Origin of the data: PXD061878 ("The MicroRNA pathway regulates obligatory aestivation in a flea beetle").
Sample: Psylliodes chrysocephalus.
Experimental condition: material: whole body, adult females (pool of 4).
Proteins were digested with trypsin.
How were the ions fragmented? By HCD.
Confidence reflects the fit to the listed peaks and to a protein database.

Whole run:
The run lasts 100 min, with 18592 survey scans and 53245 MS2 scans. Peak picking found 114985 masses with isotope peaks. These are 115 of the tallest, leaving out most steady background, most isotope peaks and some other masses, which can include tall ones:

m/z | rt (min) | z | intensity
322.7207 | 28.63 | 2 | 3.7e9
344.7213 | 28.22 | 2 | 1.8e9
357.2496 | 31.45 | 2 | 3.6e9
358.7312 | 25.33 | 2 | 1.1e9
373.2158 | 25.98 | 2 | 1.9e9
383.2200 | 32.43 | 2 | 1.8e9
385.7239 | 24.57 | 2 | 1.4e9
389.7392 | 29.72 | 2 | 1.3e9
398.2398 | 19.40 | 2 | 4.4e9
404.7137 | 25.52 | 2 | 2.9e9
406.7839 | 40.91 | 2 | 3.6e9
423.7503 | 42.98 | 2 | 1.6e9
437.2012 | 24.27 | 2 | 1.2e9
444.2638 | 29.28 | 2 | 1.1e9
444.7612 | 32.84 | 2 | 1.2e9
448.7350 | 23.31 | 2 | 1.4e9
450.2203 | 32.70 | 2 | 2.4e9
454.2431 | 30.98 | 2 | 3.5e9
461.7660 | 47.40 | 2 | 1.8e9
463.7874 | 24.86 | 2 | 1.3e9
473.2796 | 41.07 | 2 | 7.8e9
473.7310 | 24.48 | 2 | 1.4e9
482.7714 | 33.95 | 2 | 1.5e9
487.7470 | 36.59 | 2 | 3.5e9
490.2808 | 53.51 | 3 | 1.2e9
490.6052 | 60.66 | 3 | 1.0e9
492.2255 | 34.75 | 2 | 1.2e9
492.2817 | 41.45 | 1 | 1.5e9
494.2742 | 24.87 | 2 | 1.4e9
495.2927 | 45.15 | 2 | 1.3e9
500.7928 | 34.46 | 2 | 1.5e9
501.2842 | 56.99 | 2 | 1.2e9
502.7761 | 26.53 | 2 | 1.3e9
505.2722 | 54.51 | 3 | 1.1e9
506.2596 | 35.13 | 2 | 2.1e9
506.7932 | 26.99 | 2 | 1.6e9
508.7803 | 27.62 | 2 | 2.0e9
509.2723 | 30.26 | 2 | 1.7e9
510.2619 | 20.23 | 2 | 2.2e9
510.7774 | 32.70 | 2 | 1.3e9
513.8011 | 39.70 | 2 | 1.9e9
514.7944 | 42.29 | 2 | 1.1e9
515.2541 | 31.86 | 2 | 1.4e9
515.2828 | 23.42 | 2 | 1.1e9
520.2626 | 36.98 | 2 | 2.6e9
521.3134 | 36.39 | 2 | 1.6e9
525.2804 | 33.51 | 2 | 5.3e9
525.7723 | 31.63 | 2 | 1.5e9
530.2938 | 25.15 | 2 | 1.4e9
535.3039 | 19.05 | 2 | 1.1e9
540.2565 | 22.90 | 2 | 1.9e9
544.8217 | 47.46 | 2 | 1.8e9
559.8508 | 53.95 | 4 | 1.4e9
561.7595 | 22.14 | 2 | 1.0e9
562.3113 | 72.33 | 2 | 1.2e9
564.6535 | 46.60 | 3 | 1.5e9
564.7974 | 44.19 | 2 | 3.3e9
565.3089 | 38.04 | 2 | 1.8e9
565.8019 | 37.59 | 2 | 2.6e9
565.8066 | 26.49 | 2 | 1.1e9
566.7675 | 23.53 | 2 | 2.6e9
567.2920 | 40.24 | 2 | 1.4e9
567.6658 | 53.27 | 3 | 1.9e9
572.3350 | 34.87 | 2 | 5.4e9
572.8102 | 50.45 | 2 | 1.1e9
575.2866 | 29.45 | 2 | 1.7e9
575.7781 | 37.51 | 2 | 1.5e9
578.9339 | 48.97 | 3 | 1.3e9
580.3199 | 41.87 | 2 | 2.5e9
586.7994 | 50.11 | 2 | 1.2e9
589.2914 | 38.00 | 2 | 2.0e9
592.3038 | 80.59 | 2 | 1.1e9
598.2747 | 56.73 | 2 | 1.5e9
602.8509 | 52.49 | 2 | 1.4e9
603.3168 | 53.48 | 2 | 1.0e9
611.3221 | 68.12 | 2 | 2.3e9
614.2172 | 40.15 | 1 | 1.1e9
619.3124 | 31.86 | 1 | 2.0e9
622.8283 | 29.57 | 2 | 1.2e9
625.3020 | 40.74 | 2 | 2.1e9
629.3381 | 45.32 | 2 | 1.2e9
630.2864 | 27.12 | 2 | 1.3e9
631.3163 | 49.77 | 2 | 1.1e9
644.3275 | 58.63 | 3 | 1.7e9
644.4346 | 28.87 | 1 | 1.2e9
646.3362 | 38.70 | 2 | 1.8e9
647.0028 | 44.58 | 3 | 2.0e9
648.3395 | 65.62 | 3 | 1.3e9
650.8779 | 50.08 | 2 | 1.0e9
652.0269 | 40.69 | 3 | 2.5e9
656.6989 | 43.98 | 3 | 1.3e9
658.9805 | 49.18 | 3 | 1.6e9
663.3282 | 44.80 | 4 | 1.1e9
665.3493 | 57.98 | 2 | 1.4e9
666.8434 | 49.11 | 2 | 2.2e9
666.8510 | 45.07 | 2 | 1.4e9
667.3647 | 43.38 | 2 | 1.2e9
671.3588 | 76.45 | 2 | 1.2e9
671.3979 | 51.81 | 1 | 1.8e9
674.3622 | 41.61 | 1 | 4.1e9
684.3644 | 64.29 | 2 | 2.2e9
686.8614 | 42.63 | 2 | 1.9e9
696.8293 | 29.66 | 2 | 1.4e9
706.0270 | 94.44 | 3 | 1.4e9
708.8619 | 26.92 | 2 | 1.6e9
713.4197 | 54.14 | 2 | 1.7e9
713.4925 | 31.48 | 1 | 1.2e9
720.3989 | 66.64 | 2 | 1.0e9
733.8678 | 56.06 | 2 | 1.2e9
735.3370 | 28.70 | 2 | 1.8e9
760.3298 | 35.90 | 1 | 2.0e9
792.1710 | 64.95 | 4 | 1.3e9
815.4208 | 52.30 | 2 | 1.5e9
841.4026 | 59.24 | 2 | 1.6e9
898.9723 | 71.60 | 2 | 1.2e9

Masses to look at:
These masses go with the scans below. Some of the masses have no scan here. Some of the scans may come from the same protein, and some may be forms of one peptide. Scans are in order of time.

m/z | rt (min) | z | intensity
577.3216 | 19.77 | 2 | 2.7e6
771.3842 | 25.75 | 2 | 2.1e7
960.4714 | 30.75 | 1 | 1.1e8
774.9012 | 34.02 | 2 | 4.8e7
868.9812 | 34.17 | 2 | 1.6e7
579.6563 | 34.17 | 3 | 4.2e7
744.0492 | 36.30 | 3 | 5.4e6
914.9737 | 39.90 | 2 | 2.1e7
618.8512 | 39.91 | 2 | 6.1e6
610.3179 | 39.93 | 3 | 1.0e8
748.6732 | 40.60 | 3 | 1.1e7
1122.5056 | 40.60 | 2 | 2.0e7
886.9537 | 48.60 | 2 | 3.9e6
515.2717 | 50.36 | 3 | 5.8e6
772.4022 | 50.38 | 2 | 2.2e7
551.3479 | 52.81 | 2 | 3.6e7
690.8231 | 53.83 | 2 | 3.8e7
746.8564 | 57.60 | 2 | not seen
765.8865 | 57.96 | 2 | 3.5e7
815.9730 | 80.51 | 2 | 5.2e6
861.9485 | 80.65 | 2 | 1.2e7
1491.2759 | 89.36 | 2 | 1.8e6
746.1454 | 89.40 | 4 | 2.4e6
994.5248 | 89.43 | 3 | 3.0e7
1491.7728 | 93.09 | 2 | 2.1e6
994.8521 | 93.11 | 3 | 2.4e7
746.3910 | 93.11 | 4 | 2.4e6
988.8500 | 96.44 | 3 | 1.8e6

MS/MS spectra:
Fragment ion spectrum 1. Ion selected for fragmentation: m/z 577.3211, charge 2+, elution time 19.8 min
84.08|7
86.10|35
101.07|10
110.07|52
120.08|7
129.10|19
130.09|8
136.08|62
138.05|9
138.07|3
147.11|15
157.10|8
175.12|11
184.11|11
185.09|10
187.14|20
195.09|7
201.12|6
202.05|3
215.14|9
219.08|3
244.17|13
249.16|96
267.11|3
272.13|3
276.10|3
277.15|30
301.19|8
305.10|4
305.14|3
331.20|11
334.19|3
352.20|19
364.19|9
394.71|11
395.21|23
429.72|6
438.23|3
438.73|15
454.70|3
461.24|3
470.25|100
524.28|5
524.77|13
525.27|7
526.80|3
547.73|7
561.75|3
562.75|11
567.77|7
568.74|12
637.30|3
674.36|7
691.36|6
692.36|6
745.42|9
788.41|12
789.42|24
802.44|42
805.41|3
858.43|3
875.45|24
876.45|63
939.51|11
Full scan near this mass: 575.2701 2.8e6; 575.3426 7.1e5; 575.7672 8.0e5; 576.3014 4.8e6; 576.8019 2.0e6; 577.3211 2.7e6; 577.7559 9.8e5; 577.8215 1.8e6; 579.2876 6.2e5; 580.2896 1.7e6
Proposed peptide: TLHGAEVLGTR
Certainty: firm, 99%
Protein: RRM domain-containing protein (PSYICH_LOCUS6091, A0A9P0CS20)
Labelled peaks:
- y(1), 175.12
- y(7), 745.42
- y(8), 802.44
- y(9), 939.51
- y(9)++, 470.25
- y(10)++, 526.80
- b(2), 215.14
- b(3), 352.20
- y(9)-H2O++, 461.24
- b(3)-H2O, 334.19
- a(2), 187.14
- immonium L/I, 86.10
- immonium H, 110.07

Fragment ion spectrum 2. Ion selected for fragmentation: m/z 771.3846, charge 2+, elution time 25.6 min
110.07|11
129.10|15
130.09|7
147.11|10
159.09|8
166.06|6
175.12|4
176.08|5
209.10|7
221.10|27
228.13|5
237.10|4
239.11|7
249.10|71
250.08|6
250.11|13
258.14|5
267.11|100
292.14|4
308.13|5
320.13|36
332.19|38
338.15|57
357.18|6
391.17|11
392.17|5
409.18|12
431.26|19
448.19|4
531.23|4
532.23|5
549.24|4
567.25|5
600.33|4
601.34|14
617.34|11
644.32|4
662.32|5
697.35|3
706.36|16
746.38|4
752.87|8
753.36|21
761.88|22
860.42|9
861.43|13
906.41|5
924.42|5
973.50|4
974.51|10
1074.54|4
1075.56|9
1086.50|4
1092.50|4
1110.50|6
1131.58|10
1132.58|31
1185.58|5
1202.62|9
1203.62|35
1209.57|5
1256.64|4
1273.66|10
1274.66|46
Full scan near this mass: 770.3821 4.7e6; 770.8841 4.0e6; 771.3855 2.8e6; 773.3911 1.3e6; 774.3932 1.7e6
Proposed peptide: EHAAGTINEWVGQK via the M+2 peak
Certainty: firm, 99%
Protein: Serpin domain-containing protein (PSYICH_LOCUS5974, A0A9P0CSX8)
Labelled peaks:
- y(1), 147.11
- y(3), 332.19
- y(4), 431.26
- y(5), 617.34
- y(6), 746.38
- y(7), 860.42
- y(8), 973.50
- y(9), 1074.54
- y(10), 1131.58
- y(11), 1202.62
- y(12), 1273.66
- b(2), 267.11
- b(3), 338.15
- b(4), 409.18
- b(6), 567.25
- y(1)-H2O, 129.10
- y(1)-NH3, 130.09
- y(2)-NH3, 258.14
- y(5)-NH3, 600.33
- y(11)-NH3, 1185.58
- y(12)-NH3, 1256.64
- y(13)-NH3++, 697.35
- b(2)-H2O, 249.10
- b(3)-H2O, 320.13
- b(4)-H2O, 391.17
- b(5)-H2O, 448.19
- b(6)-H2O, 549.24
- b(7)-H2O, 662.32
- b(9)-NH3, 906.41
- a(2), 239.11
- precursor-NH3++, 761.88
- int(HA), 209.10
- int(IN), 228.13
- int(INE), 357.18
- immonium H, 110.07
- immonium W, 159.09
- y(7) M+1, 861.43
- y(8) M+1, 974.51
- y(10) M+1, 1132.58
- y(11) M+1, 1203.62
- y(12) M+1, 1274.66

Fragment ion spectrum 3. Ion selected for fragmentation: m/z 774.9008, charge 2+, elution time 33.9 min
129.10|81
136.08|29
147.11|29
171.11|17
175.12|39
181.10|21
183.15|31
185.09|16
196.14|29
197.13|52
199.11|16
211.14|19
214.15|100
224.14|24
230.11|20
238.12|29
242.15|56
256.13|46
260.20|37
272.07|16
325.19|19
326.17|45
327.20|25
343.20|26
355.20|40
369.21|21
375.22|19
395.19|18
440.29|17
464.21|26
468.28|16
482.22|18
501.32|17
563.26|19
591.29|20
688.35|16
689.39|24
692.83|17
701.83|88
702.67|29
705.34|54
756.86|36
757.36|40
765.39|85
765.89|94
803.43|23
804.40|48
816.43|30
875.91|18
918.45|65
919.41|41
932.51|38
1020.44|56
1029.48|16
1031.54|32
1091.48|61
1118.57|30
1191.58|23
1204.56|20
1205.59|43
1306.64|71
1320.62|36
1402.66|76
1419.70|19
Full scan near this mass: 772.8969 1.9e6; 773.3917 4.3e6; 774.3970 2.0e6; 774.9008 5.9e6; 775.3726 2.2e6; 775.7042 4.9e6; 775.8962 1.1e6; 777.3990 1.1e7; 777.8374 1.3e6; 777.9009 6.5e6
Proposed peptide: QLTSSLNVNSEDLK via the M+1 peak
Certainty: firm, 99%
Protein: Serpin domain-containing protein (PSYICH_LOCUS5974, A0A9P0CSX8)
Labelled peaks:
- y(1), 147.11
- y(2), 260.20
- y(3), 375.22
- y(5), 591.29
- y(6), 705.34
- y(8), 918.45
- y(9), 1031.54
- y(10), 1118.57
- y(11), 1205.59
- y(12), 1306.64
- b(2), 242.15
- b(3), 343.20
- y(1)-H2O, 129.10
- b(2)-H2O, 224.14
- b(3)-H2O, 325.19
- b(3)-NH3, 326.17
- a(2), 214.15
- precursor-H2O++, 765.39
- precursor-NH3++, 765.89
- int(LNV), 327.20

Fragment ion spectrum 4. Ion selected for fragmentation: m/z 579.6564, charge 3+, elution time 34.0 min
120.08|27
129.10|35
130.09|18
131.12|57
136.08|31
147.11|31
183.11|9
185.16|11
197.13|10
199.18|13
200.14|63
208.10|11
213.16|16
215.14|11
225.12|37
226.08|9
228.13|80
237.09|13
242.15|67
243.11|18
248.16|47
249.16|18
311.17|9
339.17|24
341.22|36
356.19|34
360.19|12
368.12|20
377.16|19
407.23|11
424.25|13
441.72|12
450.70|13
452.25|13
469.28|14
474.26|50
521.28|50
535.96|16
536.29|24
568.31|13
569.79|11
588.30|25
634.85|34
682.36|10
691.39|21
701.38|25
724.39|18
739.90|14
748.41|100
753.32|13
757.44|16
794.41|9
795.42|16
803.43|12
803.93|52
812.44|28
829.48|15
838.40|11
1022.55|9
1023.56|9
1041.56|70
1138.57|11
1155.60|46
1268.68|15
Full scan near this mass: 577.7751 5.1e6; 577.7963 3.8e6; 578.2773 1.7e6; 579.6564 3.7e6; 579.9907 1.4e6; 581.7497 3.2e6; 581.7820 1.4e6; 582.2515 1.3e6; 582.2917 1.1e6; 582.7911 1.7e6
Proposed peptide: IQNLINPDKLNPETK
Certainty: firm, 99%
Protein: Serpin domain-containing protein (PSYICH_LOCUS5974, A0A9P0CSX8)
Labelled peaks:
- y(1), 147.11
- y(2), 248.16
- y(4), 474.26
- y(5), 588.30
- y(6), 701.38
- y(7), 829.48
- y(9), 1041.56
- y(9)++, 521.28
- y(10), 1155.60
- y(11), 1268.68
- y(11)++, 634.85
- y(12)++, 691.39
- y(13)++, 748.41
- y(14)++, 812.44
- b(2), 242.15
- b(3), 356.19
- b(4), 469.28
- y(1)-H2O, 129.10
- y(1)-NH3, 130.09
- y(10)-NH3, 1138.57
- y(10)-NH3++, 569.79
- y(13)-NH3++, 739.90
- y(14)-H2O++, 803.43
- y(14)-NH3++, 803.93
- b(2)-NH3, 225.12
- b(3)-NH3, 339.17
- b(4)-NH3, 452.25
- int(NL-CO), 200.14
- int(NL), 228.13
- int(QN), 243.11
- int(NLI), 341.22
- int(PDKLN), 568.31

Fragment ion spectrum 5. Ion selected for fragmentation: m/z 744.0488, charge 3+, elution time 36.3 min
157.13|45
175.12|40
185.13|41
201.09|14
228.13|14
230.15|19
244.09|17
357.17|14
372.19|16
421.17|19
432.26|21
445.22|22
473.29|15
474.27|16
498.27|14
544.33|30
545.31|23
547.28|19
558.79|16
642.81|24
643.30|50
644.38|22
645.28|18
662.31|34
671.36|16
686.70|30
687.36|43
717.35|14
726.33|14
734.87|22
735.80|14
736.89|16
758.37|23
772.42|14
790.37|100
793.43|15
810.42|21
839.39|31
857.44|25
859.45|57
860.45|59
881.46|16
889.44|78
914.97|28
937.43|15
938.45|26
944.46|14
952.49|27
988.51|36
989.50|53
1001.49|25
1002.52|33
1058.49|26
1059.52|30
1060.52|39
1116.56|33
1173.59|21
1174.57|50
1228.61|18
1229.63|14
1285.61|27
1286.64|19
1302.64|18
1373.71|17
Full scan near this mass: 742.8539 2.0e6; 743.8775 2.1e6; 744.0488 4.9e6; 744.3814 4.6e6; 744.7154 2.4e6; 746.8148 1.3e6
Proposed peptide: GDTKNELVSGLNLVQDDKER
Certainty: firm, 99%
Protein: Serpin domain-containing protein (PSYICH_LOCUS5974, A0A9P0CSX8)
Labelled peaks:
- y(1), 175.12
- y(3), 432.26
- y(4), 547.28
- y(5), 662.31
- y(6), 790.37
- y(7), 889.44
- y(7)++, 445.22
- y(8), 1002.52
- y(9), 1116.56
- y(9)++, 558.79
- y(10), 1229.63
- y(12), 1373.71
- y(12)++, 687.36
- y(13)++, 736.89
- y(14)++, 793.43
- y(16)++, 914.97
- y(18)+++, 686.70
- b(6), 645.28
- b(7), 758.37
- b(8), 857.44
- b(9), 944.46
- b(10), 1001.49
- b(12), 1228.61
- b(13)++, 671.36
- int(NEL), 357.17
- int(KNE), 372.19
Another precursor seems to contribute: ASFDIAAHLAQGER/2 at m/z 743.38, with b(4) 421.17, y(7) 810.42, y(8) 881.46, y(9) 952.49

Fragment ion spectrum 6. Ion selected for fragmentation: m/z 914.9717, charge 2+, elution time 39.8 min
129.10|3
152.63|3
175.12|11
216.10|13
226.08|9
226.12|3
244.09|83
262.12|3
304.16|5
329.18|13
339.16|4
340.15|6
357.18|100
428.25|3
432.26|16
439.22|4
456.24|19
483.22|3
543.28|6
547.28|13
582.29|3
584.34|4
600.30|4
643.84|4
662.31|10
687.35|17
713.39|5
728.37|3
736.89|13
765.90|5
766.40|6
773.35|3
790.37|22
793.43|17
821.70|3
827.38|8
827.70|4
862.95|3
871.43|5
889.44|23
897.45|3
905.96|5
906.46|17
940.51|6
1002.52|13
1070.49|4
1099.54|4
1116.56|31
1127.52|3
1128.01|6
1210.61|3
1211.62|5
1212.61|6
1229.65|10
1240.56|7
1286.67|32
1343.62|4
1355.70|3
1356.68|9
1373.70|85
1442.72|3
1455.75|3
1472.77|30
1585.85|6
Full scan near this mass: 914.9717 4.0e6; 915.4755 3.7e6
Compared with scan 5, the neutral mass is about 401.20 Da lighter. Shared peaks include scan 5's y(7), y(8), y(9), y(10), y(12), y(12)++, y(13)++ and y(14)++. Shifted by that mass: that scan's b(6) to 244.09 (b(2) here), b(7) to 357.18 (b(3) here), b(8) to 456.24 (b(4) here), b(10) to 600.30 (b(6) here).
Proposed peptide: NELVSGLNLVQDDKER
Certainty: firm, 99%
Protein: Serpin domain-containing protein (PSYICH_LOCUS5974, A0A9P0CSX8)
Labelled peaks:
- y(1), 175.12
- y(2), 304.16
- y(3), 432.26
- y(4), 547.28
- y(5), 662.31
- y(6), 790.37
- y(7), 889.44
- y(8), 1002.52
- y(9), 1116.56
- y(10), 1229.65
- y(11), 1286.67
- y(11)++, 643.84
- y(12), 1373.70
- y(12)++, 687.35
- y(13), 1472.77
- y(13)++, 736.89
- y(14), 1585.85
- y(14)++, 793.43
- b(2), 244.09
- b(3), 357.18
- b(4), 456.24
- b(5), 543.28
- b(6), 600.30
- b(7), 713.39
- b(9), 940.51
- y(7)-H2O, 871.43
- y(9)-NH3, 1099.54
- y(12)-H2O, 1355.70
- y(12)-NH3, 1356.68
- y(13)-NH3, 1455.75
- y(13)-NH3++, 728.37
- b(2)-H2O, 226.08
- b(3)-H2O, 339.16
- b(3)-NH3, 340.15
- b(4)-NH3, 439.22
- b(6)-H2O, 582.29
- a(2), 216.10
- a(3), 329.18
- a(4), 428.25
- precursor-H2O++, 905.96
- precursor-NH3++, 906.46

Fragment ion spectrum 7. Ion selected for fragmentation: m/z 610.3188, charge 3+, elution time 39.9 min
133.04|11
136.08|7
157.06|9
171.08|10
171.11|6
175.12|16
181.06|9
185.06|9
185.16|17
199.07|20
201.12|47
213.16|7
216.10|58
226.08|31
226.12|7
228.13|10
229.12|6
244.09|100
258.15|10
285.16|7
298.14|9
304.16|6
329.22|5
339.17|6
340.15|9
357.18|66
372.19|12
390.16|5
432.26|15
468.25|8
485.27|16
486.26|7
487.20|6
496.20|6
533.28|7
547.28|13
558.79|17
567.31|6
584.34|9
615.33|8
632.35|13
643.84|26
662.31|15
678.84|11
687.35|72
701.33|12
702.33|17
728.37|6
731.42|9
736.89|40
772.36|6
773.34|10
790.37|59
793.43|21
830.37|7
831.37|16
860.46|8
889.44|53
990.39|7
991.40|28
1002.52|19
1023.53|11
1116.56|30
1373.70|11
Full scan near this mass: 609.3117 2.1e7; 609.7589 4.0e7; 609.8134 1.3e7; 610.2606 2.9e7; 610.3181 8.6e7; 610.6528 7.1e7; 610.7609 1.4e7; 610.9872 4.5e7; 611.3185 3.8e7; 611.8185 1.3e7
Same neutral mass as scan 6, in a different charge state and at about the same time. The peaks in common include that scan's y(7), y(8), y(9), y(11)++, y(12), y(12)++, y(13)++ and y(14)++.
Proposed peptide: NELVSGLNLVQDDKER
Certainty: firm, 99%
Protein: Serpin domain-containing protein (PSYICH_LOCUS5974, A0A9P0CSX8)
Labelled peaks:
- y(1), 175.12
- y(2), 304.16
- y(3), 432.26
- y(4), 547.28
- y(5), 662.31
- y(6), 790.37
- y(7), 889.44
- y(8), 1002.52
- y(9), 1116.56
- y(9)++, 558.79
- y(10)++, 615.33
- y(11)++, 643.84
- y(12), 1373.70
- y(12)++, 687.35
- y(13)++, 736.89
- y(14)++, 793.43
- b(2), 244.09
- b(3), 357.18
- y(6)-H2O, 772.36
- y(6)-NH3, 773.34
- y(12)-NH3++, 678.84
- y(13)-NH3++, 728.37
- b(2)-H2O, 226.08
- b(3)-H2O, 339.17
- b(3)-NH3, 340.15
- a(2), 216.10
- int(GL), 171.11
- int(LV-CO), 185.16
- int(LV), 213.16
- int(LN), 228.13
- int(KE), 258.15
- int(GLN), 285.16
- int(SGLN), 372.19

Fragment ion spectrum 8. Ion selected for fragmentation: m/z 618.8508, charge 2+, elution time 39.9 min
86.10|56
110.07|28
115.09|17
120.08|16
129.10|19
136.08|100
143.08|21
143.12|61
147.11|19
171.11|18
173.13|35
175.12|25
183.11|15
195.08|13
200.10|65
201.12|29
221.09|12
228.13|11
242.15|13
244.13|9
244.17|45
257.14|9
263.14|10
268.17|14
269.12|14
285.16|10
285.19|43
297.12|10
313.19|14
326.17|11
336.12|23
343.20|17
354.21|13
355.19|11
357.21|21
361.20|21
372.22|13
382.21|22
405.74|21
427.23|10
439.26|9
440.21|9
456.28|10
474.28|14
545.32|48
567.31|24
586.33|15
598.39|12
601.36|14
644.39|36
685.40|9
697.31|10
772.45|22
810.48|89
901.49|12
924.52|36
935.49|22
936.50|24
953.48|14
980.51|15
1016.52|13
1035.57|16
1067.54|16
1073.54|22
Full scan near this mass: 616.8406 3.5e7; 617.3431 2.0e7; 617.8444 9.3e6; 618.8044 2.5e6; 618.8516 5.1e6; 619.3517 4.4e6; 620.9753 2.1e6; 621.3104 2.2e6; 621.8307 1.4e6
Proposed peptide: AAGLNPDLLQPK
Certainty: firm, 99%
Protein: RRM domain-containing protein (PSYICH_LOCUS6091, A0A9P0CS20)
Labelled peaks:
- y(1), 147.11
- y(2), 244.17
- y(3), 372.22
- y(5), 598.39
- y(6)++, 357.21
- y(7), 810.48
- y(7)++, 405.74
- y(8), 924.52
- b(2), 143.08
- b(3), 200.10
- b(4), 313.19
- b(5), 427.23
- y(1)-H2O, 129.10
- y(3)-H2O, 354.21
- y(3)-NH3, 355.19
- a(2), 115.09
- a(4), 285.19
- int(AGL), 242.15
- int(GLN), 285.16
- int(PDL), 326.17
- int(GLNP), 382.21
- int(PDLL), 439.26
- int(PDLLQ), 567.31
- immonium L/I, 86.10

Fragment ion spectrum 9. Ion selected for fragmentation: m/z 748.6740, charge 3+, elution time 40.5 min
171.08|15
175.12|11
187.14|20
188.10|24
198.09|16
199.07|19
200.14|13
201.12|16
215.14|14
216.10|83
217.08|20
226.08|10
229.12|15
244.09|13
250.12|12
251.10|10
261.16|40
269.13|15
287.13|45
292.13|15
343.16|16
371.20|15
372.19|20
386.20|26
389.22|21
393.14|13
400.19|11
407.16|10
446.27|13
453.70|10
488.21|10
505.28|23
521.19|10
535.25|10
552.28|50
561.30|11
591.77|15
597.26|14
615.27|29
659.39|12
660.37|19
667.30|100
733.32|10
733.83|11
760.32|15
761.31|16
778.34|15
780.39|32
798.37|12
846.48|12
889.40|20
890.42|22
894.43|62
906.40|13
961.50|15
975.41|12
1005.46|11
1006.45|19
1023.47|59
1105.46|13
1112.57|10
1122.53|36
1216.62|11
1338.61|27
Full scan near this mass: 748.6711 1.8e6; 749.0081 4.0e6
Proposed peptide: NTAVNDYQSEVENLDYQNK
Certainty: tentative, 50%
Close rivals: NTAVNDYQSEVENIDYQNK, tentative, 50%
The I/L forms fit the peaks equally well.
Protein: Serpin domain-containing protein (PSYICH_LOCUS5974, A0A9P0CSX8)
Labelled peaks (best match):
- y(2), 261.16
- y(3), 389.22
- y(4), 552.28
- y(5), 667.30
- y(6), 780.39
- y(7), 894.43
- y(8), 1023.47
- y(9), 1122.53
- y(11), 1338.61
- b(2), 216.10
- b(3), 287.13
- b(4), 386.20
- b(6), 615.27
- b(7), 778.34
- b(8), 906.40
- y(3)-H2O, 371.20
- y(3)-NH3, 372.19
- y(4)-NH3, 535.25
- y(8)-H2O, 1005.46
- y(8)-NH3, 1006.45
- b(2)-H2O, 198.09
- b(2)-NH3, 199.07
- b(3)-H2O, 269.13
- b(6)-H2O, 597.26
- b(7)-NH3, 761.31
- b(9)-H2O, 975.41
- a(2), 188.10
- int(EV-CO), 201.12
- int(SE), 217.08
- int(EN-H2O), 226.08
- int(EV), 229.12
- int(EN), 244.09
- int(YQ), 292.13
- int(VEN), 343.16
- int(NDY), 393.14
- int(DYQ), 407.16

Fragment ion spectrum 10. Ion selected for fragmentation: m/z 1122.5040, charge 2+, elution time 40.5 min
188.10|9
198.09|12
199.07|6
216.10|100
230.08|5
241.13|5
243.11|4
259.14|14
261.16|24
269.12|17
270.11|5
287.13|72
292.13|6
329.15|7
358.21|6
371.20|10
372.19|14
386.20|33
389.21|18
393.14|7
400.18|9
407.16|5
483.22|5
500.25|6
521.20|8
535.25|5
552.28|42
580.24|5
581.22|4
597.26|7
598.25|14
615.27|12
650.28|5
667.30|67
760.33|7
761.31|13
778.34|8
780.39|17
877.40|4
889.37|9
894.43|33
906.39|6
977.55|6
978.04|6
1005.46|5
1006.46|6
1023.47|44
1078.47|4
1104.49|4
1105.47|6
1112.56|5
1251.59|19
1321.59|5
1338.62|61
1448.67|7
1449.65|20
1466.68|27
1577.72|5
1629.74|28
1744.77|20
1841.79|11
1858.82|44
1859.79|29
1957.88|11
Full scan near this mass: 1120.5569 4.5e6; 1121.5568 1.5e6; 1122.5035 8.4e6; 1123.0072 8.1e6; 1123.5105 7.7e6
Proposed peptide: NTAVNDYQSEVENLDYQNK
Certainty: tentative, 50%
Close rivals: NTAVNDYQSEVENIDYQNK, tentative, 50%
The I/L forms fit the peaks equally well.
Protein: Serpin domain-containing protein (PSYICH_LOCUS5974, A0A9P0CSX8)
Labelled peaks (best match):
- y(2), 261.16
- y(3), 389.21
- y(4), 552.28
- y(5), 667.30
- y(6), 780.39
- y(7), 894.43
- y(8), 1023.47
- y(10), 1251.59
- y(11), 1338.62
- y(12), 1466.68
- y(13), 1629.74
- y(14), 1744.77
- y(15), 1858.82
- y(16), 1957.88
- b(2), 216.10
- b(3), 287.13
- b(4), 386.20
- b(5), 500.25
- b(6), 615.27
- b(7), 778.34
- b(8), 906.39
- b(14), 1577.72
- y(3)-H2O, 371.20
- y(3)-NH3, 372.19
- y(4)-NH3, 535.25
- y(5)-NH3, 650.28
- y(7)-NH3, 877.40
- y(8)-H2O, 1005.46
- y(8)-NH3, 1006.46
- y(11)-NH3, 1321.59
- y(12)-H2O, 1448.67
- y(12)-NH3, 1449.65
- y(15)-NH3, 1841.79
- b(2)-H2O, 198.09
- b(2)-NH3, 199.07
- b(3)-H2O, 269.12
- b(3)-NH3, 270.11
- b(5)-NH3, 483.22
- b(6)-H2O, 597.26
- b(6)-NH3, 598.25
- b(7)-H2O, 760.33
- b(7)-NH3, 761.31
- b(8)-NH3, 889.37
- a(2), 188.10
- a(3), 259.14
- a(4), 358.21
- int(ND), 230.08
- int(QN), 243.11
- int(YQ), 292.13
- int(VND), 329.15
- int(NDY), 393.14
- int(AVND), 400.18
- int(DYQ), 407.16
- int(NDYQ), 521.20

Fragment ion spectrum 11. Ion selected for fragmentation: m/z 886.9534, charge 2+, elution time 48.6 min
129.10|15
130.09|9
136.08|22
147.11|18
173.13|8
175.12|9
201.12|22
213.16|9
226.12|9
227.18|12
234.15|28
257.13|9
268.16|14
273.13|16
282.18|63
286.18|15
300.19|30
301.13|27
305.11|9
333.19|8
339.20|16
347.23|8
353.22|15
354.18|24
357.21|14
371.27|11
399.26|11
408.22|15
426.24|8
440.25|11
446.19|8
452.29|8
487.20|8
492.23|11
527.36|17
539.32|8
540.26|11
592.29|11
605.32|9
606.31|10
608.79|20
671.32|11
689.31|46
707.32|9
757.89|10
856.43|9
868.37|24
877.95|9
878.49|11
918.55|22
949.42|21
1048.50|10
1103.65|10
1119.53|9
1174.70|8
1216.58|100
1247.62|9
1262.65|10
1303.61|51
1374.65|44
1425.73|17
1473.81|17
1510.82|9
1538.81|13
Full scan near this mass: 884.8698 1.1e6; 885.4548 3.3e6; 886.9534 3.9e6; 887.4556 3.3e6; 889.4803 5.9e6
Proposed peptide: LSVVASPAVNQDQMWK
Certainty: firm, 99%
Protein: RRM domain-containing protein (PSYICH_LOCUS6091, A0A9P0CS20)
Labelled peaks:
- y(1), 147.11
- y(2), 333.19
- y(4), 592.29
- y(5), 707.32
- y(7), 949.42
- y(8), 1048.50
- y(9), 1119.53
- y(10), 1216.58
- y(10)++, 608.79
- y(11), 1303.61
- y(12), 1374.65
- b(2), 201.12
- b(3), 300.19
- b(4), 399.26
- y(1)-H2O, 129.10
- y(1)-NH3, 130.09
- y(5)-H2O, 689.31
- b(3)-H2O, 282.18
- b(5)-H2O, 452.29
- b(6)-H2O, 539.32
- a(2), 173.13
- a(4), 371.27
- precursor-H2O++, 877.95
- int(PAV), 268.16
- int(SVV), 286.18
- int(SVVA), 357.21
- int(QMW), 446.19

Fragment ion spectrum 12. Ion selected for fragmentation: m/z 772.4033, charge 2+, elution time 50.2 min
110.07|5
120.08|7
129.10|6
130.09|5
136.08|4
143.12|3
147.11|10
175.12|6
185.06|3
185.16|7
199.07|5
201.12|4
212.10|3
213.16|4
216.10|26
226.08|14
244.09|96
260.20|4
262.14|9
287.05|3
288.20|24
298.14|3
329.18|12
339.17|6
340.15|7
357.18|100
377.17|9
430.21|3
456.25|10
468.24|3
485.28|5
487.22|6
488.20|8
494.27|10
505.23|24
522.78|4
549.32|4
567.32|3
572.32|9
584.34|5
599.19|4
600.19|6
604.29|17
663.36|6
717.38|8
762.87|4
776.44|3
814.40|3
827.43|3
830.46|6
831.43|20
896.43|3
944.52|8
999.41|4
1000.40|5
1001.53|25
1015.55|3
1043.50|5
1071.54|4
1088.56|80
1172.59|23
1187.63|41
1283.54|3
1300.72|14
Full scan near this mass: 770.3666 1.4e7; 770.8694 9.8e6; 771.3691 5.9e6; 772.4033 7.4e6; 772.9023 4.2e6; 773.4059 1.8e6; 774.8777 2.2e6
Compared with scan 6, the neutral mass is about 285.14 Da lighter. Shared peaks include scan 6's b(2), b(3) and b(4). Moved by the same mass: that scan's y(4) to 262.14 (y(2) here), y(5) to 377.17 (y(3) here), y(6) to 505.23 (y(4) here), y(7) to 604.29 (y(5) here), y(8) to 717.38 (y(6) here).
Proposed peptide: NELVSGLNLVQDDK
Certainty: firm, 99%
Protein: Serpin domain-containing protein (PSYICH_LOCUS5974, A0A9P0CSX8)
Labelled peaks:
- y(1), 147.11
- y(2), 262.14
- y(3), 377.17
- y(4), 505.23
- y(5), 604.29
- y(6), 717.38
- y(7), 831.43
- y(9), 1001.53
- y(10), 1088.56
- y(11), 1187.63
- y(12), 1300.72
- b(2), 244.09
- b(3), 357.18
- b(4), 456.25
- b(8), 827.43
- y(1)-H2O, 129.10
- y(1)-NH3, 130.09
- y(4)-H2O, 487.22
- y(4)-NH3, 488.20
- y(7)-NH3, 814.40
- y(10)-NH3, 1071.54
- b(2)-H2O, 226.08
- b(3)-H2O, 339.17
- b(3)-NH3, 340.15
- a(2), 216.10
- a(3), 329.18
- int(LV-CO), 185.16
- int(LV), 213.16

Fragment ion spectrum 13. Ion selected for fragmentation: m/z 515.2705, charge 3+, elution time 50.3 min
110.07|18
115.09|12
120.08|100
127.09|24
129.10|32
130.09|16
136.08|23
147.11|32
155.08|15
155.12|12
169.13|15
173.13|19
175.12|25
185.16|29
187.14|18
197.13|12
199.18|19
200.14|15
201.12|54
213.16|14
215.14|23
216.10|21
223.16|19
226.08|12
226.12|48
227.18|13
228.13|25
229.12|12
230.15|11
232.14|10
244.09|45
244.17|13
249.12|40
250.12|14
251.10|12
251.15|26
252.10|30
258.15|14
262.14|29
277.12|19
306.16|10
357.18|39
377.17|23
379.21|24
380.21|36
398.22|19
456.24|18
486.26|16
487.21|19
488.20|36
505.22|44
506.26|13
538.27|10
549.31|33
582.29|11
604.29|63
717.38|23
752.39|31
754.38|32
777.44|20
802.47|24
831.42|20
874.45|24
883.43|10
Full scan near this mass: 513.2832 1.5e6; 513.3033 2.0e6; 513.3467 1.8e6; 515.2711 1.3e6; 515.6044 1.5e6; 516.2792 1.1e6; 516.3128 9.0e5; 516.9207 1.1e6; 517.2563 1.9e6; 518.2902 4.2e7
The same neutral mass as scan 12, in a different charge state and at about the same time. Recurring here: scan 12's b(4), y(1), y(2), y(3), y(4), y(5), y(6) and y(7).
Proposed peptide: NELVSGLNLVQDDK
Certainty: firm, 99%
Protein: Serpin domain-containing protein (PSYICH_LOCUS5974, A0A9P0CSX8)
Labelled peaks:
- y(1), 147.11
- y(2), 262.14
- y(3), 377.17
- y(4), 505.22
- y(5), 604.29
- y(6), 717.38
- y(7), 831.42
- b(2), 244.09
- b(3), 357.18
- b(4), 456.24
- y(1)-H2O, 129.10
- y(1)-NH3, 130.09
- y(4)-H2O, 487.21
- y(4)-NH3, 488.20
- b(2)-H2O, 226.08
- b(6)-H2O, 582.29
- a(2), 216.10
- int(SGL), 258.15

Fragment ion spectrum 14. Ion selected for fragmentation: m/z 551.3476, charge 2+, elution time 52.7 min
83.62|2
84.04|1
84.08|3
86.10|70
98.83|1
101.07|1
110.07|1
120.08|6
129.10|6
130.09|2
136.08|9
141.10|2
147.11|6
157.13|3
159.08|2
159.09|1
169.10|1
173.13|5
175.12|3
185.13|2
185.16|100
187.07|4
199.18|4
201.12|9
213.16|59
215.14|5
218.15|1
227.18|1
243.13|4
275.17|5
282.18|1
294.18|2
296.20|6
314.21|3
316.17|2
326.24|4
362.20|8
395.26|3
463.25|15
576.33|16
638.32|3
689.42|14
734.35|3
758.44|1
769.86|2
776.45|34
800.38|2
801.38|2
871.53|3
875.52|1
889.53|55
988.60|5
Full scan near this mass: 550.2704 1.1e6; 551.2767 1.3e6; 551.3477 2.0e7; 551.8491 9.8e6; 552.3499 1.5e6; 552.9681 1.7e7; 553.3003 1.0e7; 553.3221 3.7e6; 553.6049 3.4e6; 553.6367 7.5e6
Proposed peptide: LVLSLLTSGAK
Certainty: firm, 99%
Protein: Serpin domain-containing protein (PSYICH_LOCUS5974, A0A9P0CSX8)
Labelled peaks:
- y(1), 147.11
- y(2), 218.15
- y(3), 275.17
- y(4), 362.20
- y(5), 463.25
- y(6), 576.33
- y(7), 689.42
- y(8), 776.45
- y(9), 889.53
- y(10), 988.60
- b(2), 213.16
- b(3), 326.24
- y(1)-H2O, 129.10
- y(1)-NH3, 130.09
- y(2)-NH3, 201.12
- y(8)-H2O, 758.44
- y(9)-H2O, 871.53
- b(4)-H2O, 395.26
- a(2), 185.16
- int(LL-CO), 199.18
- int(LT), 215.14
- int(LL), 227.18
- int(LSL-H2O), 296.20
- int(LSL), 314.21
- immonium K-NH3, 84.08
- immonium L/I, 86.10

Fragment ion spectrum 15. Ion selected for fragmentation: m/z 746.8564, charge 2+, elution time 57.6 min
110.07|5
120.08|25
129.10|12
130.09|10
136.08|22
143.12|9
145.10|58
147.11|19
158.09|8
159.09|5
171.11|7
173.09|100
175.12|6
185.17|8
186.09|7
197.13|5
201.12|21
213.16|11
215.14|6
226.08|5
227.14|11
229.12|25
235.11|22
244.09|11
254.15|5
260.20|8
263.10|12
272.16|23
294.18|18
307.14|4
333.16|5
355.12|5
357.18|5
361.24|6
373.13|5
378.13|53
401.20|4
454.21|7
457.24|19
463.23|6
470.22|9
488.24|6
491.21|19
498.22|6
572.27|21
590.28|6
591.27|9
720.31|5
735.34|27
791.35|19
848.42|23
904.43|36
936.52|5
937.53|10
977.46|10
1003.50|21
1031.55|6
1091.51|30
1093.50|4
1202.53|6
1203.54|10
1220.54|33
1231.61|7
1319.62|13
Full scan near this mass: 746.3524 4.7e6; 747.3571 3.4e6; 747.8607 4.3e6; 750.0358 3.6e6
Proposed peptide: TAVENELYDYFK via the M+1 peak
Certainty: firm, 99%
Protein: RRM domain-containing protein (PSYICH_LOCUS6091, A0A9P0CS20)
Labelled peaks:
- y(1), 147.11
- y(2), 294.18
- y(3), 457.24
- y(4), 572.27
- y(5), 735.34
- y(6), 848.42
- y(7), 977.46
- y(8), 1091.51
- y(9), 1220.54
- y(10), 1319.62
- b(2), 173.09
- b(3), 272.16
- b(4), 401.20
- y(1)-H2O, 129.10
- y(1)-NH3, 130.09
- y(9)-H2O, 1202.53
- b(3)-H2O, 254.15
- b(5)-NH3, 498.22
- a(2), 145.10
- int(AV-CO), 143.12
- int(AV), 171.11
- int(VE-CO), 201.12
- int(EN-H2O), 226.08
- int(VE), 229.12
- int(EN), 244.09
- int(ENE-H2O), 355.12
- int(NEL), 357.18
- int(ENE), 373.13
- immonium F, 120.08
- immonium Y, 136.08
- y(9)-H2O M+1, 1203.54

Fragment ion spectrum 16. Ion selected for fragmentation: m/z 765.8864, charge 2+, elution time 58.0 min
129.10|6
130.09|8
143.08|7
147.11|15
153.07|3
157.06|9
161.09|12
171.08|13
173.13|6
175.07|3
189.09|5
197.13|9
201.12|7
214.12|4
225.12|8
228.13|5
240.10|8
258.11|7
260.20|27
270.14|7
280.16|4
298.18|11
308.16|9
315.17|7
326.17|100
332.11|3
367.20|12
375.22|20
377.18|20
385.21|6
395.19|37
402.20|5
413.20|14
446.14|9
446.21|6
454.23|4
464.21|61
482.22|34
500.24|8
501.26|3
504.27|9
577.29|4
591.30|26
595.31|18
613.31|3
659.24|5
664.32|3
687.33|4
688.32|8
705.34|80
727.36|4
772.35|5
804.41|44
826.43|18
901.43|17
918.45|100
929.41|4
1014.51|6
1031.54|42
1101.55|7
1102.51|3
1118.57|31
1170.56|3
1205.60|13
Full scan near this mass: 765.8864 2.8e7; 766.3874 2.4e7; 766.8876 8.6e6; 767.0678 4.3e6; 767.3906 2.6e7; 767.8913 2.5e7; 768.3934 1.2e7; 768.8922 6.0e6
Proposed peptide: [Gln->pyro-Glu]-QLTSSLNVNSEDLK
Certainty: firm, 99%
Protein: Serpin domain-containing protein (PSYICH_LOCUS5974, A0A9P0CSX8)
Labelled peaks:
- y(1), 147.11
- y(2), 260.20
- y(3), 375.22
- y(4), 504.27
- y(5), 591.30
- y(6), 705.34
- y(7), 804.41
- y(8), 918.45
- y(9), 1031.54
- y(10), 1118.57
- y(11), 1205.60
- b(2), 225.12
- b(3), 326.17
- b(4), 413.20
- b(5), 500.24
- b(6), 613.31
- b(7), 727.36
- b(8), 826.43
- y(1)-H2O, 129.10
- y(1)-NH3, 130.09
- y(6)-H2O, 687.33
- y(6)-NH3, 688.32
- y(8)-NH3, 901.43
- y(9)-NH3, 1014.51
- y(10)-NH3, 1101.55
- b(3)-H2O, 308.16
- b(4)-H2O, 395.19
- b(5)-H2O, 482.22
- b(6)-H2O, 595.31
- a(2), 197.13
- a(3), 298.18
- a(4), 385.21
- int(SS-H2O), 157.06
- int(TS-CO), 161.09
- int(TS-H2O), 171.08
- int(SL-CO), 173.13
- int(SS), 175.07
- int(TS), 189.09
- int(SL), 201.12
- int(NV), 214.12
- int(LN), 228.13
- int(SLN), 315.17
- int(SED), 332.11
- int(SSLN), 402.20

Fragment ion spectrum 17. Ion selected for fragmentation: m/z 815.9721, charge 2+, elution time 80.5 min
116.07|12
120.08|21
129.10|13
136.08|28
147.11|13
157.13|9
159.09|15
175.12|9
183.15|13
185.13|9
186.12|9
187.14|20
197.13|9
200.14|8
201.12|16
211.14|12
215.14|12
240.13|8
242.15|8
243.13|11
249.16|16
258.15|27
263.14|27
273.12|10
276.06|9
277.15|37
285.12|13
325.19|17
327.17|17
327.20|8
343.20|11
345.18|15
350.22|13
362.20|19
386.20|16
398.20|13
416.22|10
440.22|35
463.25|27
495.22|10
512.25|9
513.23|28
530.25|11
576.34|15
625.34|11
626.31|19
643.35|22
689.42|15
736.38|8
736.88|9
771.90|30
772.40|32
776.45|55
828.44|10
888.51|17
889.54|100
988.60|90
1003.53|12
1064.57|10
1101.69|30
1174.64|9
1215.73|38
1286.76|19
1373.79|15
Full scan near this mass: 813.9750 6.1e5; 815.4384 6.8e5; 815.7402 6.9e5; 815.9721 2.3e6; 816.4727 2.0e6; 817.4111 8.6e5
Against scan 14, the neutral mass is about 529.25 Da heavier. Shared peaks include that scan's y(1), y(4), y(5), y(6), y(7), y(8), y(9) and y(10).
Proposed peptide: SGLSANLVLSLLTSGAK
Certainty: firm, 99%
Protein: Serpin domain-containing protein (PSYICH_LOCUS5974, A0A9P0CSX8)
Labelled peaks:
- y(1), 147.11
- y(4), 362.20
- y(5), 463.25
- y(6), 576.34
- y(7), 689.42
- y(8), 776.45
- y(9), 889.54
- y(10), 988.60
- y(11), 1101.69
- y(12), 1215.73
- y(13), 1286.76
- y(14), 1373.79
- b(3), 258.15
- b(4), 345.18
- b(5), 416.22
- b(6), 530.25
- b(7), 643.35
- y(1)-H2O, 129.10
- y(2)-H2O, 200.14
- y(2)-NH3, 201.12
- b(3)-H2O, 240.13
- b(4)-H2O, 327.17
- b(5)-H2O, 398.20
- b(6)-H2O, 512.25
- b(6)-NH3, 513.23
- b(7)-H2O, 625.34
- b(7)-NH3, 626.31
- int(LT-CO), 187.14
- int(LT-H2O), 197.13
- int(LT), 215.14
- int(SAN), 273.12
- int(NLV), 327.20
- int(LSAN), 386.20

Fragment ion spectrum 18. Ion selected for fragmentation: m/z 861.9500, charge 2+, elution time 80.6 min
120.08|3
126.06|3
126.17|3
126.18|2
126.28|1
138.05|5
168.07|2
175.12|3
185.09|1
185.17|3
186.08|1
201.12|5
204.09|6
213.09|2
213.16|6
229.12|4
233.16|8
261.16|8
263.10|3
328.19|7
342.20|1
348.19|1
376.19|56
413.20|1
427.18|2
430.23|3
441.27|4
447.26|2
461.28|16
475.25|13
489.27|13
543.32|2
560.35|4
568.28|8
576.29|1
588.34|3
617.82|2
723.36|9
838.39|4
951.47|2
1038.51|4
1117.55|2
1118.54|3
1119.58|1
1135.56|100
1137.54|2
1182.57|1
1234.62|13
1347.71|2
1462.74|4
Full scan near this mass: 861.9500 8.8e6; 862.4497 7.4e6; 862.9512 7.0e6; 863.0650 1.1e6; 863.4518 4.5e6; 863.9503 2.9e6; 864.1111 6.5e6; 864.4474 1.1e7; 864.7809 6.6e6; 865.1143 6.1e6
Proposed peptide: LFDIVPSLDFC[Carbamidomethyl]QIR
Certainty: firm, 99%
Protein: RRM domain-containing protein (PSYICH_LOCUS6091, A0A9P0CS20)
Labelled peaks:
- y(1), 175.12
- y(4), 576.29
- y(5), 723.36
- y(6), 838.39
- y(7), 951.47
- y(8), 1038.51
- y(9), 1135.56
- y(9)++, 568.28
- y(10), 1234.62
- y(10)++, 617.82
- y(11), 1347.71
- y(12), 1462.74
- b(2), 261.16
- b(3), 376.19
- b(4), 489.27
- b(5), 588.34
- y(9)-H2O, 1117.55
- a(2), 233.16
- a(3), 348.19
- a(4), 461.28
- a(5), 560.35
- int(PS), 185.09
- int(IV-CO), 185.17
- int(SL), 201.12
- int(IV), 213.16
- int(DI), 229.12
- int(FD), 263.10
- int(DIV), 328.19
- int(PSLD), 413.20
- int(FDIV), 475.25
- immonium F, 120.08

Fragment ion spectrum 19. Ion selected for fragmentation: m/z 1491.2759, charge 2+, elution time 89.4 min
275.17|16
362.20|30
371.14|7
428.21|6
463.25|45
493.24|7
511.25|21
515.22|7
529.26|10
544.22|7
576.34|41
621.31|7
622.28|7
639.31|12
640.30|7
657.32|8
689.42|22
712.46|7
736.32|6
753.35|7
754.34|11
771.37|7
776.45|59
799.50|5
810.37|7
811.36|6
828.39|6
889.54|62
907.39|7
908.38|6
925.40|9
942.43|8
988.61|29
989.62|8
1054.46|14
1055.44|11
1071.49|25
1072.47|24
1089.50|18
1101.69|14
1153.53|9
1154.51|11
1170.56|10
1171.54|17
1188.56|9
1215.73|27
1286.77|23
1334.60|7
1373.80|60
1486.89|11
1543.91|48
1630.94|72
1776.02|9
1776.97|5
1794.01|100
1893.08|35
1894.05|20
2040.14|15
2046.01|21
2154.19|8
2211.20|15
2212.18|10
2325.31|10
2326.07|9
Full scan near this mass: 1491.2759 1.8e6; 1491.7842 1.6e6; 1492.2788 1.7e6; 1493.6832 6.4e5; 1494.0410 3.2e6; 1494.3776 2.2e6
Compared with scan 17, the neutral mass is about 1350.61 Da heavier. The peaks in common include that scan's y(7), y(8), y(9), y(10), y(11), y(12), y(13) and y(14).
Proposed peptide: ELANTQNGNFVYSGLSANLVLSLLTSGAK
Certainty: good, 90%
Protein: Serpin domain-containing protein (PSYICH_LOCUS5974, A0A9P0CSX8)
Labelled peaks:
- y(3), 275.17
- y(4), 362.20
- y(5), 463.25
- y(6), 576.34
- y(7), 689.42
- y(8), 776.45
- y(9), 889.54
- y(10), 988.61
- y(11), 1101.69
- y(12), 1215.73
- y(13), 1286.77
- y(14), 1373.80
- y(15), 1486.89
- y(16), 1543.91
- y(17), 1630.94
- y(18), 1794.01
- y(19), 1893.08
- y(20), 2040.14
- y(21), 2154.19
- y(22), 2211.20
- b(4), 428.21
- b(5), 529.26
- b(6), 657.32
- b(7), 771.37
- b(8), 828.39
- b(9), 942.43
- b(10), 1089.50
- b(11), 1188.56
- y(18)-NH3, 1776.97
- b(5)-H2O, 511.25
- b(6)-H2O, 639.31
- b(6)-NH3, 640.30
- b(7)-H2O, 753.35
- b(7)-NH3, 754.34
- b(8)-H2O, 810.37
- b(8)-NH3, 811.36
- b(9)-NH3, 925.40
- b(10)-H2O, 1071.49
- b(10)-NH3, 1072.47
- b(11)-H2O, 1170.56
- b(11)-NH3, 1171.54
- b(12)-NH3, 1334.60

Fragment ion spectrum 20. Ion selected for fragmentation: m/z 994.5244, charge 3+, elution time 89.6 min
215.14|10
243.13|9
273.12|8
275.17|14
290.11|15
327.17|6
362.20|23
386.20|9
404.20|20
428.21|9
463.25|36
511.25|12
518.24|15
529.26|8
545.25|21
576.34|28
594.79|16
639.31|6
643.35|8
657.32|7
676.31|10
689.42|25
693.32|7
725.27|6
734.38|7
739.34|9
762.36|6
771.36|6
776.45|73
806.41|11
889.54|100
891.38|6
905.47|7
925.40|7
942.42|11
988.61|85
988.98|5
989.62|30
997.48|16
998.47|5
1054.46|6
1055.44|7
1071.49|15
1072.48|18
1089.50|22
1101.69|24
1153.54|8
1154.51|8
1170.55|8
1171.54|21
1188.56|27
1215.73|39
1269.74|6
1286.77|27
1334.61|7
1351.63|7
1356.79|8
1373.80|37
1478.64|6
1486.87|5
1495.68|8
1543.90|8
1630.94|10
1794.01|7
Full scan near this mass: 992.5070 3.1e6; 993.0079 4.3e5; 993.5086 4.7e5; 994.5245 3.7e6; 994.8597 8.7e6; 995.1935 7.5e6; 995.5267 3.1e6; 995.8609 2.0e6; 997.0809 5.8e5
Same neutral mass as scan 19, at another charge and at about the same time. The peaks in common include scan 19's y(10), y(11), y(12), y(13), y(14), y(16), y(17) and y(18).
Proposed peptide: ELANTQNGNFVYSGLSANLVLSLLTSGAK
Certainty: firm, 99%
Protein: Serpin domain-containing protein (PSYICH_LOCUS5974, A0A9P0CSX8)
Labelled peaks:
- y(3), 275.17
- y(4), 362.20
- y(5), 463.25
- y(6), 576.34
- y(7), 689.42
- y(8), 776.45
- y(9), 889.54
- y(10), 988.61
- y(11), 1101.69
- y(12), 1215.73
- y(13), 1286.77
- y(14), 1373.80
- y(16), 1543.90
- y(17), 1630.94
- y(18), 1794.01
- b(2), 243.13
- b(4), 428.21
- b(5), 529.26
- b(6), 657.32
- b(7), 771.36
- b(9), 942.42
- b(10), 1089.50
- b(11), 1188.56
- b(12), 1351.63
- b(14), 1495.68
- y(13)-NH3, 1269.74
- b(5)-H2O, 511.25
- b(6)-H2O, 639.31
- b(9)-NH3, 925.40
- b(10)-H2O, 1071.49
- b(10)-NH3, 1072.48
- b(11)-H2O, 1170.55
- b(11)-NH3, 1171.54
- b(12)-NH3, 1334.61
- a(2), 215.14
- int(SAN), 273.12
- int(LSAN), 386.20

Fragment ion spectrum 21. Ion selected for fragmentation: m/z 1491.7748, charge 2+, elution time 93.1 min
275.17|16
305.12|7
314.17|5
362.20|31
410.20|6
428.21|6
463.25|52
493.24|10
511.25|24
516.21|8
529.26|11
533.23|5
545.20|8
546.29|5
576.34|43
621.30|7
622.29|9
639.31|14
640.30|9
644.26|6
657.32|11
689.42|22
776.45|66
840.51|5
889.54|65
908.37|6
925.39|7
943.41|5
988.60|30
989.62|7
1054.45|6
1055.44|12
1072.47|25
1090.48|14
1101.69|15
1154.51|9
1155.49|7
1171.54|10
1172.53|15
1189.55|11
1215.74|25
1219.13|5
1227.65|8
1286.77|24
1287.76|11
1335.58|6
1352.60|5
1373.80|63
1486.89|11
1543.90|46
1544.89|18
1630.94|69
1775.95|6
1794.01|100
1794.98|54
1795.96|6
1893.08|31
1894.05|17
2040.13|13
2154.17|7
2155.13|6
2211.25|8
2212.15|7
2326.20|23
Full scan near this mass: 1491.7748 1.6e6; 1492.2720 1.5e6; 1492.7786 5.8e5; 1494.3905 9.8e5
Relative to scan 20, the neutral mass is about 0.98 Da heavier. Recurring here: scan 20's y(10), y(11), y(12), y(13), y(14), y(16), y(17) and y(18). Moved by the same mass: that scan's b(9) to 943.41, b(10) to 1090.48, b(11) to 1189.55, b(12) to 1352.60.
Proposed peptide: ELANTQN[Deamidated]GNFVYSGLSANLVLSLLTSGAK
Certainty: good, 85%
Close rivals: ELANTQNGN[Deamidated]FVYSGLSANLVLSLLTSGAK, speculative, 10%
These differ only in where the modification sits.
Protein: Serpin domain-containing protein (PSYICH_LOCUS5974, A0A9P0CSX8)
Labelled peaks (best match):
- y(3), 275.17
- y(4), 362.20
- y(5), 463.25
- y(6), 576.34
- y(7), 689.42
- y(8), 776.45
- y(9), 889.54
- y(10), 988.60
- y(11), 1101.69
- y(12), 1215.74
- y(13), 1286.77
- y(14), 1373.80
- y(15), 1486.89
- y(16), 1543.90
- y(17), 1630.94
- y(18), 1794.01
- y(19), 1893.08
- y(20), 2040.13
- y(21), 2154.17
- y(23), 2326.20
- y(24)++, 1227.65
- b(3), 314.17
- b(4), 428.21
- b(5), 529.26
- b(6), 657.32
- b(9), 943.41
- b(10), 1090.48
- b(11), 1189.55
- b(12), 1352.60
- y(24)-NH3++, 1219.13
- b(4)-H2O, 410.20
- b(5)-H2O, 511.25
- b(6)-H2O, 639.31
- b(6)-NH3, 640.30
- b(9)-H2O, 925.39
- b(10)-H2O, 1072.47
- b(11)-H2O, 1171.54
- b(11)-NH3, 1172.53
- b(12)-NH3, 1335.58

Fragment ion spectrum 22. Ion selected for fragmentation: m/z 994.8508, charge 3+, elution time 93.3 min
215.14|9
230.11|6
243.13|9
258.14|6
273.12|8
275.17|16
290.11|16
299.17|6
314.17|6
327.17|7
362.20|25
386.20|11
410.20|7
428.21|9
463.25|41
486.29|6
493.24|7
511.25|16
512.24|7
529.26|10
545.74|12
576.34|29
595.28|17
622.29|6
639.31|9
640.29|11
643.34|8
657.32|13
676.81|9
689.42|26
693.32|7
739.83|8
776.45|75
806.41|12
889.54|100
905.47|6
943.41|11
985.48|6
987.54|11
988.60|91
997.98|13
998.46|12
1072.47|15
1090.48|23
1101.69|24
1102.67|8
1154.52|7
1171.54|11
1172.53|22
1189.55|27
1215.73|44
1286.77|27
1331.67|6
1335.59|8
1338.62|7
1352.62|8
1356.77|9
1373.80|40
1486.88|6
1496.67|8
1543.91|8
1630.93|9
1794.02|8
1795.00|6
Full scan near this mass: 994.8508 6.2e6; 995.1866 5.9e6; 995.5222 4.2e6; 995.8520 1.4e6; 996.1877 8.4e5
The same neutral mass as scan 21, at another charge and at about the same time. Recurring here: that scan's y(11), y(12), y(13), y(14), y(15), y(16), y(17) and y(18).
Proposed peptide: ELANTQN[Deamidated]GNFVYSGLSANLVLSLLTSGAK
Certainty: fair, 80%
Close rivals: ELANTQNGN[Deamidated]FVYSGLSANLVLSLLTSGAK, speculative, 15%
These differ only in where the modification sits.
Protein: Serpin domain-containing protein (PSYICH_LOCUS5974, A0A9P0CSX8)
Labelled peaks (best match):
- y(3), 275.17
- y(4), 362.20
- y(5), 463.25
- y(6), 576.34
- y(7), 689.42
- y(8), 776.45
- y(9), 889.54
- y(10), 988.60
- y(11), 1101.69
- y(12), 1215.73
- y(13), 1286.77
- y(14), 1373.80
- y(15), 1486.88
- y(16), 1543.91
- y(17), 1630.93
- y(18), 1794.02
- b(2), 243.13
- b(3), 314.17
- b(4), 428.21
- b(5), 529.26
- b(6), 657.32
- b(9), 943.41
- b(10), 1090.48
- b(11), 1189.55
- b(12), 1352.62
- b(14), 1496.67
- y(3)-NH3, 258.14
- y(10)-NH3++, 486.29
- y(14)-NH3, 1356.77
- b(4)-H2O, 410.20
- b(5)-H2O, 511.25
- b(6)-H2O, 639.31
- b(6)-NH3, 640.29
- b(10)-H2O, 1072.47
- b(11)-H2O, 1171.54
- b(11)-NH3, 1172.53
- b(12)-NH3, 1335.59
- a(2), 215.14
- int(TQ), 230.11
- int(SAN), 273.12
- int(LAN), 299.17
- int(LSAN), 386.20

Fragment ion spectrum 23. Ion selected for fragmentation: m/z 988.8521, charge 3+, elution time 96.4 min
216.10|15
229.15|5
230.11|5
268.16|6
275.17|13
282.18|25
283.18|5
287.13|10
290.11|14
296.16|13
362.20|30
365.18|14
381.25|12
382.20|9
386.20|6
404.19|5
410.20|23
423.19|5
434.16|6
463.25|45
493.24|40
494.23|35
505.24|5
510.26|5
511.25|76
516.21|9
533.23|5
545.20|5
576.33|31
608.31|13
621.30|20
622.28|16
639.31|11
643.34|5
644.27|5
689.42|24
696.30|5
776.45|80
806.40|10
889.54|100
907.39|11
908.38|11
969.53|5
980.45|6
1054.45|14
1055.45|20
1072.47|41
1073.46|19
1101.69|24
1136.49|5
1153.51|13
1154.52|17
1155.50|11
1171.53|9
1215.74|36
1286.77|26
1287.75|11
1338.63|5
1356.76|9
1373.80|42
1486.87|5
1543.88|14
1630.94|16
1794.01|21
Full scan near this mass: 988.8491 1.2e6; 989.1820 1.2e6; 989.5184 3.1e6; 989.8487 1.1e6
Proposed peptide: ELANTQN[Ammonia-loss]GNFVYSGLSANLVLSLLTSGAK
Certainty: speculative, 30%
Close rivals: ELANTQNGN[Ammonia-loss]FVYSGLSANLVLSLLTSGAK, speculative, 30%; ELANTQ[Ammonia-loss]NGNFVYSGLSANLVLSLLTSGAK, speculative, 15%
These differ only in where the modification sits.
Protein: Serpin domain-containing protein (PSYICH_LOCUS5974, A0A9P0CSX8), if the peptide is right
Labelled peaks (best match):
- y(3), 275.17
- y(4), 362.20
- y(5), 463.25
- y(6), 576.33
- y(7), 689.42
- y(8), 776.45
- y(9), 889.54
- y(11), 1101.69
- y(12), 1215.74
- y(13), 1286.77
- y(14), 1373.80
- y(15), 1486.87
- y(17), 1630.94
- y(18), 1794.01
- b(10), 1072.47
- b(11), 1171.53
- y(14)-NH3, 1356.76
- b(3)-H2O, 296.16
- b(4)-H2O, 410.20
- b(5)-H2O, 511.25
- b(6)-H2O, 639.31
- b(9)-H2O, 907.39
- b(9)-NH3, 908.38
- b(10)-H2O, 1054.45
- b(10)-NH3, 1055.45
- b(11)-H2O, 1153.51
- b(11)-NH3, 1154.52
- int(NT), 216.10
- int(TQ), 230.11
- int(ANT), 287.13
- int(LSAN), 386.20

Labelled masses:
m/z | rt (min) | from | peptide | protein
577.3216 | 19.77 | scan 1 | TLHGAEVLGTR | RRM domain-containing protein (A0A9P0CS20)
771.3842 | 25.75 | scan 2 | EHAAGTINEWVGQK via the M+2 peak | Serpin domain-containing protein (A0A9P0CSX8)
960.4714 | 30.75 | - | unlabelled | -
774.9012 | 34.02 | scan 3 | QLTSSLNVNSEDLK via the M+1 peak | Serpin domain-containing protein (A0A9P0CSX8)
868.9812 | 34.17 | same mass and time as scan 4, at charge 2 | IQNLINPDKLNPETK | Serpin domain-containing protein (A0A9P0CSX8)
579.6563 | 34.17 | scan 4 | IQNLINPDKLNPETK | Serpin domain-containing protein (A0A9P0CSX8)
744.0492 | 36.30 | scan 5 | GDTKNELVSGLNLVQDDKER | Serpin domain-containing protein (A0A9P0CSX8)
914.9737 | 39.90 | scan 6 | NELVSGLNLVQDDKER | Serpin domain-containing protein (A0A9P0CSX8)
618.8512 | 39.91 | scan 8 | AAGLNPDLLQPK | RRM domain-containing protein (A0A9P0CS20)
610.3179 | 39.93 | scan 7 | NELVSGLNLVQDDKER | Serpin domain-containing protein (A0A9P0CSX8)
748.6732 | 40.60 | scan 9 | NTAVNDYQSEVENLDYQNK (I or L uncertain) | Serpin domain-containing protein (A0A9P0CSX8)
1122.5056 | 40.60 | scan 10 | NTAVNDYQSEVENLDYQNK (I or L uncertain) | Serpin domain-containing protein (A0A9P0CSX8)
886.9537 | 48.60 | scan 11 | LSVVASPAVNQDQMWK | RRM domain-containing protein (A0A9P0CS20)
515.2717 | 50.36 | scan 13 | NELVSGLNLVQDDK | Serpin domain-containing protein (A0A9P0CSX8)
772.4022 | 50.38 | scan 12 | NELVSGLNLVQDDK | Serpin domain-containing protein (A0A9P0CSX8)
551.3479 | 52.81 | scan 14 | LVLSLLTSGAK | Serpin domain-containing protein (A0A9P0CSX8)
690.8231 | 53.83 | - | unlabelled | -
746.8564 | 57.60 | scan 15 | TAVENELYDYFK via the M+1 peak | RRM domain-containing protein (A0A9P0CS20)
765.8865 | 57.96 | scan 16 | [Gln->pyro-Glu]-QLTSSLNVNSEDLK | Serpin domain-containing protein (A0A9P0CSX8)
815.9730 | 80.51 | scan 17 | SGLSANLVLSLLTSGAK | Serpin domain-containing protein (A0A9P0CSX8)
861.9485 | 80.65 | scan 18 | LFDIVPSLDFC[Carbamidomethyl]QIR | RRM domain-containing protein (A0A9P0CS20)
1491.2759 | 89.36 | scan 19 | ELANTQNGNFVYSGLSANLVLSLLTSGAK | Serpin domain-containing protein (A0A9P0CSX8)
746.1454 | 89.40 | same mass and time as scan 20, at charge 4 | ELANTQNGNFVYSGLSANLVLSLLTSGAK | Serpin domain-containing protein (A0A9P0CSX8)
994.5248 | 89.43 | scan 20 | ELANTQNGNFVYSGLSANLVLSLLTSGAK | Serpin domain-containing protein (A0A9P0CSX8)
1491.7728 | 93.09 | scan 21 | ELANTQN[Deamidated]GNFVYSGLSANLVLSLLTSGAK (site uncertain) | Serpin domain-containing protein (A0A9P0CSX8)
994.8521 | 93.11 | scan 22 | ELANTQN[Deamidated]GNFVYSGLSANLVLSLLTSGAK (site uncertain) | Serpin domain-containing protein (A0A9P0CSX8)
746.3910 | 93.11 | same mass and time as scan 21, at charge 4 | ELANTQN[Deamidated]GNFVYSGLSANLVLSLLTSGAK (site uncertain) | Serpin domain-containing protein (A0A9P0CSX8)
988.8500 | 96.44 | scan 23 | ELANTQN[Ammonia-loss]GNFVYSGLSANLVLSLLTSGAK (only a guess) | Serpin domain-containing protein (A0A9P0CSX8), if the peptide is right

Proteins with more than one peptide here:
- Scans 1, 8, 11, 15 and 18: 5 peptides of RRM domain-containing protein (PSYICH_LOCUS6091, A0A9P0CS20). These scans cover residues 119-130, 230-259, 356-367 and 453-463 of its 484 residues.
- Scans 2, 3, 4, 5, 6, 7, 9, 10, 12, 13, 14, 16, 17, 19, 20, 21 and 22: 10 peptides of Serpin domain-containing protein (PSYICH_LOCUS5974, A0A9P0CSX8). These scans cover residues 41-89, 95-108, 129-161 and 166-180 of its 389 residues. Scan 23 may belong here too.